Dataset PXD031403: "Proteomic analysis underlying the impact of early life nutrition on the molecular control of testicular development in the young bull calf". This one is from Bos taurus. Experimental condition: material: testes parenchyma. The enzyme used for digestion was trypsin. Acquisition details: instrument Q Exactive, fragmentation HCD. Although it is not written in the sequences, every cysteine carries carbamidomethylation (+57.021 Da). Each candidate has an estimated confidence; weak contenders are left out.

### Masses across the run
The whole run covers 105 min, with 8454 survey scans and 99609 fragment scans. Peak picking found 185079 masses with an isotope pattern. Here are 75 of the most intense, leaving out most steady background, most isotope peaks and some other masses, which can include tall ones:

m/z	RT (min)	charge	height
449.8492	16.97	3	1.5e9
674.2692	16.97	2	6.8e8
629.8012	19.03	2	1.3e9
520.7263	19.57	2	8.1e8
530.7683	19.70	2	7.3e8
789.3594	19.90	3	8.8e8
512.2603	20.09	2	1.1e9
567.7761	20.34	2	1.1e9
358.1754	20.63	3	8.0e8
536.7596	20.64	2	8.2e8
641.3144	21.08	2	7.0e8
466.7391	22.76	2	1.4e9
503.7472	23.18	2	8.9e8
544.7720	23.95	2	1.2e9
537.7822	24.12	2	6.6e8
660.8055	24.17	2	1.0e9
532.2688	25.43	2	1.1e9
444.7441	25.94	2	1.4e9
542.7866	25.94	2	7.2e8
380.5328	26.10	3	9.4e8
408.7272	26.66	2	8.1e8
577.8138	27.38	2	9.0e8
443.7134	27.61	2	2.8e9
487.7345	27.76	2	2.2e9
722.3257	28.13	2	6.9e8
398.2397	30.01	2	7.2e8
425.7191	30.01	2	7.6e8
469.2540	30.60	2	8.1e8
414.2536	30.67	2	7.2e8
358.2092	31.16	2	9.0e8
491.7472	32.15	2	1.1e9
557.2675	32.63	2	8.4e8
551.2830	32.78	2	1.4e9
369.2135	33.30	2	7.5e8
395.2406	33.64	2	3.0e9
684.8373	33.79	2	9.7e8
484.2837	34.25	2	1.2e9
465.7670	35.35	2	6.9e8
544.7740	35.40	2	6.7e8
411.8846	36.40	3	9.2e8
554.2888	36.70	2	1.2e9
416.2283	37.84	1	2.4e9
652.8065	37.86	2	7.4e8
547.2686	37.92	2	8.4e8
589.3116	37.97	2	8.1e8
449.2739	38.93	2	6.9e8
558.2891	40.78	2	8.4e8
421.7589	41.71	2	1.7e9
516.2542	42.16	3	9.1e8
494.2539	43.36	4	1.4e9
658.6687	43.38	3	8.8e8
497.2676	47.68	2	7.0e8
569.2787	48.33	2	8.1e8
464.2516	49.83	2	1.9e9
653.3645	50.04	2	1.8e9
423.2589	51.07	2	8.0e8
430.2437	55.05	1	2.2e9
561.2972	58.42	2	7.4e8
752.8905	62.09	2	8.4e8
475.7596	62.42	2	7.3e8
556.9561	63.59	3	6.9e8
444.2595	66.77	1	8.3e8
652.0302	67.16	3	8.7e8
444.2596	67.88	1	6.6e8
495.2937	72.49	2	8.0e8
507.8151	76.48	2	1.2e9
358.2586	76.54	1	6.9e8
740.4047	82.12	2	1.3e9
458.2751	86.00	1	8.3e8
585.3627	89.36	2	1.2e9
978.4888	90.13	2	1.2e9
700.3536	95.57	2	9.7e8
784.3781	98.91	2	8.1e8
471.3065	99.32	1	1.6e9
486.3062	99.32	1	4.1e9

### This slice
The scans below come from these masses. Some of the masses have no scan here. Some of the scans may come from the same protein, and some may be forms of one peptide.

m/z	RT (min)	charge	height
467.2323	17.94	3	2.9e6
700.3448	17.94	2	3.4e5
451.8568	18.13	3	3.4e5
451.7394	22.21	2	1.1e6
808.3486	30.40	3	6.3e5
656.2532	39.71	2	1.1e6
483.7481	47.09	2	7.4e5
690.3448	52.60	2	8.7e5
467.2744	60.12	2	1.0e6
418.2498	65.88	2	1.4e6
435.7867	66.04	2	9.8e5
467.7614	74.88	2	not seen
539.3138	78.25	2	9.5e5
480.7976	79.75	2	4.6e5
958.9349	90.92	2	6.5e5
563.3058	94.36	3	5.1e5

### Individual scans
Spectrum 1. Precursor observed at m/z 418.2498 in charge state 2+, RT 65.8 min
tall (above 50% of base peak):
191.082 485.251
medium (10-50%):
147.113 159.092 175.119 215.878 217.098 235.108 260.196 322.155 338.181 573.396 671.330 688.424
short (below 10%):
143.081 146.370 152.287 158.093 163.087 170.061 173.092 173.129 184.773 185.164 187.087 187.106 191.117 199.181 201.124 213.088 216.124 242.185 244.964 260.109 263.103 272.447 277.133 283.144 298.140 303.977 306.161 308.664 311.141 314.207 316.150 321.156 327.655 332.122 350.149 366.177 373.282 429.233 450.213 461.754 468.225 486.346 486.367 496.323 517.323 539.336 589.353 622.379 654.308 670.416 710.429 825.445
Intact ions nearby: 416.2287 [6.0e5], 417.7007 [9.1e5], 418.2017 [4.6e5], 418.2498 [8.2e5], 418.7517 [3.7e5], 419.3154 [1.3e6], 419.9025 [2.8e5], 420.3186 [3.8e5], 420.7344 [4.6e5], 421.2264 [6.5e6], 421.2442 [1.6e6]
Potential peptides:
#1 FDSLLLK [secure, 99%]
Protein: Zinc finger CCCH-type with G patch domain-containing protein (ZGPAT, Q17QX2)
What each peak is: 147.11: y1, 260.20: y2, 373.28: y3, 486.37: y4, 573.40: y5, 688.42: y6, 263.10: b2, 242.19: y2-H2O, 670.42: y6-H2O, 332.12: b3-H2O, 235.11: a2

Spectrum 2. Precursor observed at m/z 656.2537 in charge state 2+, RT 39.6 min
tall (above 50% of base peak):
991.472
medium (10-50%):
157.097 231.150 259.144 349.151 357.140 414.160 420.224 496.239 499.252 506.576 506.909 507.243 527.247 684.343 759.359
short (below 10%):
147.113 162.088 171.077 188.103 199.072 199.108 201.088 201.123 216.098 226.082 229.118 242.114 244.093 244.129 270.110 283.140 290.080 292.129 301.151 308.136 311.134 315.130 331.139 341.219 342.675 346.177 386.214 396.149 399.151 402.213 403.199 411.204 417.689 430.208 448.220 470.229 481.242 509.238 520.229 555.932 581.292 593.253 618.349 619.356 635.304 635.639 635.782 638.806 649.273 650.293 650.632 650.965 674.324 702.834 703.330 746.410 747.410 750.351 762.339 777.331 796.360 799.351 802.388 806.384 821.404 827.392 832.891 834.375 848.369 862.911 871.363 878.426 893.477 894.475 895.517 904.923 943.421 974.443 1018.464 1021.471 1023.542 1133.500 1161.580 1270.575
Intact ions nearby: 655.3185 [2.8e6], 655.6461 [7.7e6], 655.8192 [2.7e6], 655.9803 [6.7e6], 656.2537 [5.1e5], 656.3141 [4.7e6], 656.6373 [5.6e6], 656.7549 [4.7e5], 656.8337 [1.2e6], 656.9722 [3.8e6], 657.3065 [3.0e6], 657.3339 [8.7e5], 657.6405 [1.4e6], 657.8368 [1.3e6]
Potential peptides: no reliable match
Part of the spectrum fits: NEAIQAAHDAVAQEGQCR, charge 3, m/z 656.64; its peaks: 244.09: b2, 315.13: b3, 520.23: y4, 649.27: y5, 777.33: y6, 848.37: y7, 1021.47: b10, 1133.50: y10

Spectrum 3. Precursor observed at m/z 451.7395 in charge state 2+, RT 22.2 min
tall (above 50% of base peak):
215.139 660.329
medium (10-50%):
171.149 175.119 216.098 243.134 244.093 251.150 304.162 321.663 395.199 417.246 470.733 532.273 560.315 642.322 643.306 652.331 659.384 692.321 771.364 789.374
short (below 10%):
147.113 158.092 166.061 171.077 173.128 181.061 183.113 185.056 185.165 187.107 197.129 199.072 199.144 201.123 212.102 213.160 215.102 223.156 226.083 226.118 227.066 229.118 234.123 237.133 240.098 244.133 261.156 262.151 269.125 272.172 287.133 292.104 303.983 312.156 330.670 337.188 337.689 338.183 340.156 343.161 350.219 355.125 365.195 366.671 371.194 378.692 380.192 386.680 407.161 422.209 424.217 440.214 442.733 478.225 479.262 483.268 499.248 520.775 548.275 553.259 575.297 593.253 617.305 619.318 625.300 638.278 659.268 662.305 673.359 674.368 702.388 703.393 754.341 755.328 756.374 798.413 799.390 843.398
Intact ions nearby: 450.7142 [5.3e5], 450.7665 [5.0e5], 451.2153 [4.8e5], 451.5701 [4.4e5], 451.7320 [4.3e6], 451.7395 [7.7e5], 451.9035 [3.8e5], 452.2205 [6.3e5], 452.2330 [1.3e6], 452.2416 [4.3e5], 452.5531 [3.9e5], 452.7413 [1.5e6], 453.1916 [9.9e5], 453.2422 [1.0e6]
Potential peptides:
#1 LHVEYNK [secure, 99%]
Protein: PHD finger protein 14 (PHF14, A0AAA9THR9)
What each peak is: 147.11: y1, 261.16: y2, 424.22: y3, 553.26: y4, 652.33: y5, 789.37: y6, 395.20: y6++, 251.15: b2, 350.22: b3, 479.26: b4, 642.32: b5, 321.66: b5++, 756.37: b6, 378.69: b6++, 244.13: y2-NH3, 771.36: y6-H2O, 386.68: y6-NH3++, 223.16: a2, 442.73: parent-H2O++

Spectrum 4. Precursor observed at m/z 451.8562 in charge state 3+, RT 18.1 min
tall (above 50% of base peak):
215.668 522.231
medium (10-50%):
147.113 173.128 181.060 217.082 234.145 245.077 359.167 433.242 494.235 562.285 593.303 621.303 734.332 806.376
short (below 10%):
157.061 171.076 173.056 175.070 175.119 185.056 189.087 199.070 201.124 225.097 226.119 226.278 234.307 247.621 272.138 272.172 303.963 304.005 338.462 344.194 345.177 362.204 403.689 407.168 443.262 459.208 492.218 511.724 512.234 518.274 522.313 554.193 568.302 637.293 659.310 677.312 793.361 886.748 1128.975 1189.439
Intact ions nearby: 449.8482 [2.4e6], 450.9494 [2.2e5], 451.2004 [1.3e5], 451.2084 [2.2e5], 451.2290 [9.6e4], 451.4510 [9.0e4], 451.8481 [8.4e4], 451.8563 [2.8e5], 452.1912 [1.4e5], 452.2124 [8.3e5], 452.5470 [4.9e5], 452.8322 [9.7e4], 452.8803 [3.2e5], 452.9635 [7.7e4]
Potential peptides:
#1 DESSEFSSHSNK [probable, 90%]
Protein: PAX3 and PAX7 binding protein 1 (PAXBP1, F1MBJ4)
What each peak is: 147.11: y1, 659.31: y6, 806.38: y7, 403.69: y7++, 511.72: y9++, 245.08: b2, 459.21: y8-H2O++, 1189.44: b11-H2O, 217.08: a2

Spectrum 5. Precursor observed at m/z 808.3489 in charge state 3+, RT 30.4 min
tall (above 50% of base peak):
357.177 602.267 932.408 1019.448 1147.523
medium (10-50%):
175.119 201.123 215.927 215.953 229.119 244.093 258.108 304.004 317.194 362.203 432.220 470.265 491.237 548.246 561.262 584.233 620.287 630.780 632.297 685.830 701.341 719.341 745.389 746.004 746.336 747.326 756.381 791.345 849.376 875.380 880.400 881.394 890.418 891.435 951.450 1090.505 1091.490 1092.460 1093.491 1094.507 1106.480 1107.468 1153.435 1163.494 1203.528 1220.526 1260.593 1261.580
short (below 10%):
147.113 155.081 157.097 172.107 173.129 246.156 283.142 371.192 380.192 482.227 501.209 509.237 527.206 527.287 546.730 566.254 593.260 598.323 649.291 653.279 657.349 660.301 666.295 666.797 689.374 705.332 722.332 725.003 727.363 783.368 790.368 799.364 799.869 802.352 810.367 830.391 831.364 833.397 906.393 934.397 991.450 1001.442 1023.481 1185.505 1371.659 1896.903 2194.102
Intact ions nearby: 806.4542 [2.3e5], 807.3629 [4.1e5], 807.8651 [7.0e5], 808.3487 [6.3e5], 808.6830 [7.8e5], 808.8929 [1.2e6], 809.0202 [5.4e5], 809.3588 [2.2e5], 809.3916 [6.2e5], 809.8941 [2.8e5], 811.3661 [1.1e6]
Potential peptides:
#1 EPGPQGPGEGADAGPSSGQDAEDAAR [secure, 99%]
Protein: Epiplakin 1 (EPPK1, A0A3Q1LMV9)
What each peak is: 175.12: y1, 246.16: y2, 317.19: y3, 432.22: y4, 561.26: y5, 632.30: y6, 747.33: y7, 875.38: y8, 932.41: y9, 1019.45: y10, 1106.48: y11, 1203.53: y12, 602.27: y12++, 630.78: y13++, 666.30: y14++, 509.24: b5, 566.25: b6, 849.38: b9, 906.39: b10, 1092.46: b12, 1163.49: b13, 1220.53: b14, 1001.44: y10-H2O, 501.21: y10-H2O++, 1185.51: y12-H2O, 593.26: y12-H2O++, 548.25: b6-H2O, 831.36: b9-H2O, 802.35: parent-H2O+++, 244.09: GEG internal, 258.11: EGA internal, 283.14: GPQ internal, 380.19: PGPQ internal, 527.21: PGEGAD internal, 666.80: y14++ 13C
Probable second peptide in the scan: VEQLGAEGNVEESQK, charge 2, m/z 808.89; its peaks: 147.11: y1, 229.12: b2, 357.18: b3, 362.20: y3, 527.29: b5, 598.32: b6, 620.29: y5, 727.36: b7, 833.40: y7, 890.42: y8, 1090.51: y10, 1147.52: y11

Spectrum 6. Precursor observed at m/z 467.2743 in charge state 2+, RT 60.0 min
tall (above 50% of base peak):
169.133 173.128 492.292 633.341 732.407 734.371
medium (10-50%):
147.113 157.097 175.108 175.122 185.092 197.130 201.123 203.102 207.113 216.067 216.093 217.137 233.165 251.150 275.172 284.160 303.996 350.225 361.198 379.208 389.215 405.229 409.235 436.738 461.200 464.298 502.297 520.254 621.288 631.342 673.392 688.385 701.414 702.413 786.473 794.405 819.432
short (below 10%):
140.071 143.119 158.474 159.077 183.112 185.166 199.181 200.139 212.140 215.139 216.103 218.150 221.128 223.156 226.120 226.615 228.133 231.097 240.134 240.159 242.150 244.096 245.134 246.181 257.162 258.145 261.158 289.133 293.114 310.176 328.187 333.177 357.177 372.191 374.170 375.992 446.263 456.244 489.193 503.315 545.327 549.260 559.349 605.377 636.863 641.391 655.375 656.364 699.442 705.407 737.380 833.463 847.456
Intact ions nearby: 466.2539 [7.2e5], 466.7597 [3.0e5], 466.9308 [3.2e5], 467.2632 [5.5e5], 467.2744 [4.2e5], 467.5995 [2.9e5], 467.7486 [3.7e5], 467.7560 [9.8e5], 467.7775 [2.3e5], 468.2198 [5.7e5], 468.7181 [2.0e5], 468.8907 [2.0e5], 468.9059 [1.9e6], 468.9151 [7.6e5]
Potential peptides:
#1 FLQDLVAK [probable, 90%]
Protein: Uncharacterized protein (A0AAA9RU60)
What each peak is: 147.11: y1, 218.15: y2, 545.33: y5, 673.39: y6, 786.47: y7, 261.16: b2, 389.22: b3, 200.14: y2-H2O, 201.12: y2-NH3, 655.38: y6-H2O, 656.36: y6-NH3, 328.19: y6-H2O++, 372.19: b3-NH3, 233.17: a2
Probable second peptide in the scan: LMEILADK, charge 2, m/z 466.76; its peaks: 245.13: b2, 333.18: y3, 446.26: y4, 559.35: y5, 688.39: y6, 819.43: y7

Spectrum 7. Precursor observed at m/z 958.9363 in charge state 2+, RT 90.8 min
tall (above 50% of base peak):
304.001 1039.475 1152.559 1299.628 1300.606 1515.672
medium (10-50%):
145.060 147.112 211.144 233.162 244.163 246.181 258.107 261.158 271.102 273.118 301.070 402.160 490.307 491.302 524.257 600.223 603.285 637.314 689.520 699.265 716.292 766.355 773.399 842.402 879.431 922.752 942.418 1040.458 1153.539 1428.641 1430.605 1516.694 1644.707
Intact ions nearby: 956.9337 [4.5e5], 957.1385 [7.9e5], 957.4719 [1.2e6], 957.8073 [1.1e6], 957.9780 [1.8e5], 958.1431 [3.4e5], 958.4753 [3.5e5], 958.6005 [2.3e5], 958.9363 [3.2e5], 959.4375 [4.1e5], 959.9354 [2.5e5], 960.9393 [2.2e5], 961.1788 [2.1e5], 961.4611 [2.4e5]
Potential peptides:
#1 SGQESEFLCLEFDEVK [secure, 99%]
Protein: COMM domain-containing protein 1 (COMMD1, Q2M2T5)
What each peak is: 147.11: y1, 246.18: y2, 637.31: y5, 766.36: y6, 879.43: y7, 1039.48: y8, 1152.56: y9, 1299.63: y10, 145.06: b2, 273.12: b3, 402.16: b4, 600.22: b6-H2O, 233.16: FL-CO internal, 258.11: QE internal, 261.16: FL internal

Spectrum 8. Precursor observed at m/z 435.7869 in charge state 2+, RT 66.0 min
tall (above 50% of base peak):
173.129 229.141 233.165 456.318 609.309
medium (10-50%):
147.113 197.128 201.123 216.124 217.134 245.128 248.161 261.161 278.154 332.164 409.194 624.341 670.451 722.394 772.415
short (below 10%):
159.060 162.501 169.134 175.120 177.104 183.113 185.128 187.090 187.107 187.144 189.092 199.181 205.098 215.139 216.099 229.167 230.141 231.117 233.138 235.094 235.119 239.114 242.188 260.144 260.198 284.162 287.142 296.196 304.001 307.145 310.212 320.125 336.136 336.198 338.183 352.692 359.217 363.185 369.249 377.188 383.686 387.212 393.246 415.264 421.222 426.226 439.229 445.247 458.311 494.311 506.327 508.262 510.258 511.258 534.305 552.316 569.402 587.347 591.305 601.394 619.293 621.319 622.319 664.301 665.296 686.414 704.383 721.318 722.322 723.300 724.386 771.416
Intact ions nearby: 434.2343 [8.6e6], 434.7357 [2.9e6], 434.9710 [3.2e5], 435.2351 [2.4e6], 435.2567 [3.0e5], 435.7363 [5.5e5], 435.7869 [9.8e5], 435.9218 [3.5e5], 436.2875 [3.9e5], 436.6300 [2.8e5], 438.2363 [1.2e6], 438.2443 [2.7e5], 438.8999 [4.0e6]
Potential peptides:
#1 TVTIPVLK [probable, 95%]
Protein: tRNA (guanine(37)-N(1))-methyltransferase (TRMT5, Q3MHN8)
What each peak is: 147.11: y1, 260.20: y2, 456.32: y4, 569.40: y5, 670.45: y6, 201.12: b2, 242.19: y2-H2O, 183.11: b2-H2O, 284.16: b3-H2O, 173.13: a2, 310.21: IPV internal

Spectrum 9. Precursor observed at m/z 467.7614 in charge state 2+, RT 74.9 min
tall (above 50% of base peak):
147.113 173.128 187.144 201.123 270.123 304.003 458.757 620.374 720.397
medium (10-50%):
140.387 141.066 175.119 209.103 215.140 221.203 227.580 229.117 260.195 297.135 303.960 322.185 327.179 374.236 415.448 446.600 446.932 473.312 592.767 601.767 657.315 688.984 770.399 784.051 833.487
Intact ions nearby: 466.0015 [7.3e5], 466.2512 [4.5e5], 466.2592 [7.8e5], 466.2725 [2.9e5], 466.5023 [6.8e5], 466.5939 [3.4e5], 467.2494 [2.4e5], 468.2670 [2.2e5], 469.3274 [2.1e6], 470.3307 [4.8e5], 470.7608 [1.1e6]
Potential peptides:
#1 QWFVNLK [secure, 98%]
Protein: PAX3 and PAX7 binding protein 1 (PAXBP1, F1MBJ4)
What each peak is: 147.11: y1, 260.20: y2, 374.24: y3, 473.31: y4, 620.37: y5, 297.14: b2-H2O, 657.32: b5-H2O, 770.40: b6-H2O, 458.76: parent-H2O++

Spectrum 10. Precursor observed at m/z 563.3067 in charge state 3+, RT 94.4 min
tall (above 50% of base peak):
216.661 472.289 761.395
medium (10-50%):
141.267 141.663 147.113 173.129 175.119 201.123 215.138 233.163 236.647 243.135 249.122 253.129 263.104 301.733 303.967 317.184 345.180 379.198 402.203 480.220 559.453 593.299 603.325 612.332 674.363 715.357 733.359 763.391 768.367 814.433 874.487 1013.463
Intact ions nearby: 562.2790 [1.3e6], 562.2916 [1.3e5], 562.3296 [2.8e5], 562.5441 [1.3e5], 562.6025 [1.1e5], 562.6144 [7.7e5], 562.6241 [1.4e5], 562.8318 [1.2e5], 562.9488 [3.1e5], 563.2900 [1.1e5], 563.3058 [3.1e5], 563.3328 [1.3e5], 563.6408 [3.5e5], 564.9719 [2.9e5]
Potential peptides:
#1 SSQVAIEVLSAMPTVR [secure, 99%]
Protein: Antigen peptide transporter 1 (TAP1, A6QPZ6)
What each peak is: 175.12: y1, 472.29: y4, 236.65: y4++, 603.33: y5, 674.36: y6, 761.40: y7, 874.49: y8, 402.20: b4, 715.36: b7, 814.43: b8, 173.13: LS-CO internal, 201.12: LS internal, 215.14: IE-CO internal, 243.14: IE internal

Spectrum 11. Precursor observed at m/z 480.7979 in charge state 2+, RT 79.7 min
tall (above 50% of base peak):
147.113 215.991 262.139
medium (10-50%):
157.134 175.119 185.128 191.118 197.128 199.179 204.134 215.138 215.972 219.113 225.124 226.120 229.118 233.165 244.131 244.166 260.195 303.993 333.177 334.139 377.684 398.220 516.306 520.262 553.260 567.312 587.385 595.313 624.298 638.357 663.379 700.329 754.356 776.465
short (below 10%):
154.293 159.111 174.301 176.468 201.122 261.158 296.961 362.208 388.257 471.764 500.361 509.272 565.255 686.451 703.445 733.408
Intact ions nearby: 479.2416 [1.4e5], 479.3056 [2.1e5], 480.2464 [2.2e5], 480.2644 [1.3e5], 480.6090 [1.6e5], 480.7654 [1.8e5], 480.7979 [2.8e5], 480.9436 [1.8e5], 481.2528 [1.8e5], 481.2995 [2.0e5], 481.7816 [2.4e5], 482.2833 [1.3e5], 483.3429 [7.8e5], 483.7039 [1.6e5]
Potential peptides:
#1 LALFQAIGK [secure, 99%]
Protein: Epiplakin 1 (EPPK1, A0A3Q1LMV9)
What each peak is: 147.11: y1, 204.13: y2, 388.26: y4, 516.31: y5, 663.38: y6, 776.47: y7, 185.13: b2, 157.13: a2

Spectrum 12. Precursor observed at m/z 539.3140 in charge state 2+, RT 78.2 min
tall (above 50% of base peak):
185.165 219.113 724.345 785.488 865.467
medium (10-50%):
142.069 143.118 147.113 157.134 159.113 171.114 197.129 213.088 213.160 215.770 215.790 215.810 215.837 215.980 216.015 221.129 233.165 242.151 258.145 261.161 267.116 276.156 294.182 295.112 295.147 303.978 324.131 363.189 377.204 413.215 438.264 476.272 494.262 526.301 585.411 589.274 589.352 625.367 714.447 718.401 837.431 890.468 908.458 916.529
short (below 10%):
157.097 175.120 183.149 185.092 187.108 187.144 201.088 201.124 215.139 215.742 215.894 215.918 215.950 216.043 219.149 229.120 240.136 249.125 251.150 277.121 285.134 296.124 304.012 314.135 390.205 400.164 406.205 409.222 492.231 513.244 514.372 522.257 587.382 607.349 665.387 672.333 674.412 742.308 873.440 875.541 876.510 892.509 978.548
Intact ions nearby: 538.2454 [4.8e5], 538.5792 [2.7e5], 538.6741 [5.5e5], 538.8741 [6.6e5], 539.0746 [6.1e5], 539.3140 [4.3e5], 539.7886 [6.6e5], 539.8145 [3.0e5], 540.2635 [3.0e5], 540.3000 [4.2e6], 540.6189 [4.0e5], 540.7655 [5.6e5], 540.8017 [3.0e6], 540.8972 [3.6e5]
Potential peptides:
#1 VIFEIISEK [secure, 99%]
Protein: Epiplakin 1 (EPPK1, A0A3Q1LMV9)
What each peak is: 147.11: y1, 276.16: y2, 363.19: y3, 476.27: y4, 589.35: y5, 718.40: y6, 865.47: y7, 978.55: y8, 213.16: b2, 258.15: y2-H2O, 185.17: a2
Probable second peptide in the scan: YMAEALLLR, charge 2, m/z 540.30; its peaks: 175.12: y1, 295.11: b2, 514.37: y4, 585.41: y5, 714.45: y6, 785.49: y7, 916.53: y8

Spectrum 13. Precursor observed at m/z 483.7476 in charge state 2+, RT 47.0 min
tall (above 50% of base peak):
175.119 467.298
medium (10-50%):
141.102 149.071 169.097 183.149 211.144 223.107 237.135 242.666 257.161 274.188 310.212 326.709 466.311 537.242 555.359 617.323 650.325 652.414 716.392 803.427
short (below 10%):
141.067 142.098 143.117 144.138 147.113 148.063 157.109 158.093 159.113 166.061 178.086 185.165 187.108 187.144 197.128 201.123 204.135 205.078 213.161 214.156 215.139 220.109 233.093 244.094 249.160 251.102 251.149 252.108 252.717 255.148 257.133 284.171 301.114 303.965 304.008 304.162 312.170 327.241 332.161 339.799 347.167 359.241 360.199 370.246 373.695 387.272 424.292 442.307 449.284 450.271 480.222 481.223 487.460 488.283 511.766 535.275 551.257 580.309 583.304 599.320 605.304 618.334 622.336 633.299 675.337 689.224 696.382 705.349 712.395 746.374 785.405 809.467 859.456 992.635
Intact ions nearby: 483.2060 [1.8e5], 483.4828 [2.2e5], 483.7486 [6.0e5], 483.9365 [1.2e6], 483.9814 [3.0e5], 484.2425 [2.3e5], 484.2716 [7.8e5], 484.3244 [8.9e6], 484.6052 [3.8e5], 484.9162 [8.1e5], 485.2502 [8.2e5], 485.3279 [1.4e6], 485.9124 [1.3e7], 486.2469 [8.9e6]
Potential peptides:
#1 YSVEEALR [secure, 99%]
Protein: Epiplakin 1 (EPPK1, A0A3Q1LMV9)
What each peak is: 175.12: y1, 359.24: y3, 488.28: y4, 617.32: y5, 716.39: y6, 803.43: y7, 251.10: b2, 157.11: y1-H2O, 158.09: y1-NH3, 599.32: y5-H2O, 785.41: y7-H2O, 233.09: b2-H2O, 332.16: b3-H2O, 223.11: a2

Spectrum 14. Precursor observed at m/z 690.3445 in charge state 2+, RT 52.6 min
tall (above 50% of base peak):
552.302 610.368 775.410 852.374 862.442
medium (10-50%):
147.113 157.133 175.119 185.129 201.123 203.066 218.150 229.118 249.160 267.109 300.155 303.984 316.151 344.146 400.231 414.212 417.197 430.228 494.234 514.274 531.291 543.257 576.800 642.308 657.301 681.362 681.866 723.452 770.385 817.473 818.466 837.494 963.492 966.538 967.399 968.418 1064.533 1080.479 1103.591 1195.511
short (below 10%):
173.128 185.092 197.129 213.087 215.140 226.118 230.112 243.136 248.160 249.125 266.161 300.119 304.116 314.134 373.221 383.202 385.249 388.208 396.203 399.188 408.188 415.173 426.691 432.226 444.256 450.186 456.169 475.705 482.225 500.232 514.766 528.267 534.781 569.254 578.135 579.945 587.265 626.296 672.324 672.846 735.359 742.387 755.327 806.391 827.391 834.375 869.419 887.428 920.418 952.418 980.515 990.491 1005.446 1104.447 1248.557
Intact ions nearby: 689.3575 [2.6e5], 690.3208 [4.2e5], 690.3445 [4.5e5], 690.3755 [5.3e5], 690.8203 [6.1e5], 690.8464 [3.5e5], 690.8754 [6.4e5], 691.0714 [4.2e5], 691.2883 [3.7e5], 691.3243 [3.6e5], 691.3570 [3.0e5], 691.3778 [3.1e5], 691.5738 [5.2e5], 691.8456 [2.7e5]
Potential peptides:
#1 SDITTSPFSAPTR [secure, 99%]
Protein: PH-interacting protein (PHIP, F1MPF7)
What each peak is: 175.12: y1, 373.22: y3, 444.26: y4, 531.29: y5, 775.41: y7, 388.21: y7++, 862.44: y8, 963.49: y9, 1064.53: y10, 203.07: b2, 316.15: b3, 417.20: b4, 399.19: b4-H2O, 500.23: b5-H2O, 587.27: b6-H2O

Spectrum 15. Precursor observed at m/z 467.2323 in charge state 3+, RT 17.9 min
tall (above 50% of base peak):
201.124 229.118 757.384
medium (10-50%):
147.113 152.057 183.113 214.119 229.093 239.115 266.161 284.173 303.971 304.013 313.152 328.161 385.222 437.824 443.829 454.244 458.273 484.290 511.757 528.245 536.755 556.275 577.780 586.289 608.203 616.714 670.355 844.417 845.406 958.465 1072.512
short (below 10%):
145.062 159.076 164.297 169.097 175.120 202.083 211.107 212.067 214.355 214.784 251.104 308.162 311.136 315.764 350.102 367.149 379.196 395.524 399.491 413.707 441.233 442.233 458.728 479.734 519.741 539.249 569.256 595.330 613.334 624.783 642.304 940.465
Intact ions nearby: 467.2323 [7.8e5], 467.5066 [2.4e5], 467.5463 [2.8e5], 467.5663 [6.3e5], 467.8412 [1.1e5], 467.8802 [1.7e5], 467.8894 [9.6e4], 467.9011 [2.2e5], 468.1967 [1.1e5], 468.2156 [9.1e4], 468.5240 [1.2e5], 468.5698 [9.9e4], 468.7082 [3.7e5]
Potential peptides:
#1 VEVNNSSGEVTHK [secure, 99%]
Protein: PH-interacting protein (PHIP, F1MPF7)
What each peak is: 147.11: y1, 284.17: y2, 385.22: y3, 484.29: y4, 613.33: y5, 670.36: y6, 757.38: y7, 379.20: y7++, 844.42: y8, 958.47: y9, 479.73: y9++, 1072.51: y10, 536.76: y10++, 586.29: y11++, 229.12: b2, 442.23: b4, 556.28: b5, 266.16: y2-H2O, 595.33: y5-H2O, 413.71: y8-H2O++, 940.47: y9-H2O, 528.25: y10-NH3++, 577.78: y11-NH3++, 642.30: y12-NH3++, 211.11: b2-H2O, 539.25: b5-NH3, 201.12: a2, 145.06: SG internal, 202.08: NS internal, 214.12: VN internal, 229.09: NN internal, 239.12: TH internal, 328.16: VNN internal

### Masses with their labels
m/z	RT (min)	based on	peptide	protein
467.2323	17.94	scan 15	VEVNNSSGEVTHK	PHIP
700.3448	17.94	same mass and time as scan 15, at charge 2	VEVNNSSGEVTHK	PHIP
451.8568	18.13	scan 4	DESSEFSSHSNK	PAXBP1
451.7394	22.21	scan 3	LHVEYNK	PHF14
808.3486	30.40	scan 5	EPGPQGPGEGADAGPSSGQDAEDAAR	EPPK1
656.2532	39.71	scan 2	unknown	-
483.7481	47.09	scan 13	YSVEEALR	EPPK1
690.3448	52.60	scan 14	SDITTSPFSAPTR	PHIP
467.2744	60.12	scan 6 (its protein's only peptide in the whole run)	FLQDLVAK	Uncharacterized protein (A0AAA9RU60) (rests on one peptide)
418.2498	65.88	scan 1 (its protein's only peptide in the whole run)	FDSLLLK	ZGPAT (rests on one peptide)
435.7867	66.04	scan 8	TVTIPVLK	TRMT5
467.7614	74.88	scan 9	QWFVNLK	PAXBP1
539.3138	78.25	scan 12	VIFEIISEK	EPPK1
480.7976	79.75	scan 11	LALFQAIGK	EPPK1
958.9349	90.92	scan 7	SGQESEFLCLEFDEVK	COMMD1
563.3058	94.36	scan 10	SSQVAIEVLSAMPTVR	TAP1

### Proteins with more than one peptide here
- Scans 4 and 9: 2 peptides of PAX3 and PAX7 binding protein 1 (PAXBP1, F1MBJ4). These scans cover residues 498-509 and 840-846 of its 922 residues.
- Scans 5, 11, 12 and 13: 4 peptides of Epiplakin 1 (EPPK1, A0A3Q1LMV9). These scans cover residues 130-138, 662-669, 2155-2163 and 2586-2611 of its 3449 residues.
- Scans 14 and 15: 2 peptides of PH-interacting protein (PHIP, F1MPF7). These scans cover residues 1452-1464 and 1626-1638 of its 1802 residues.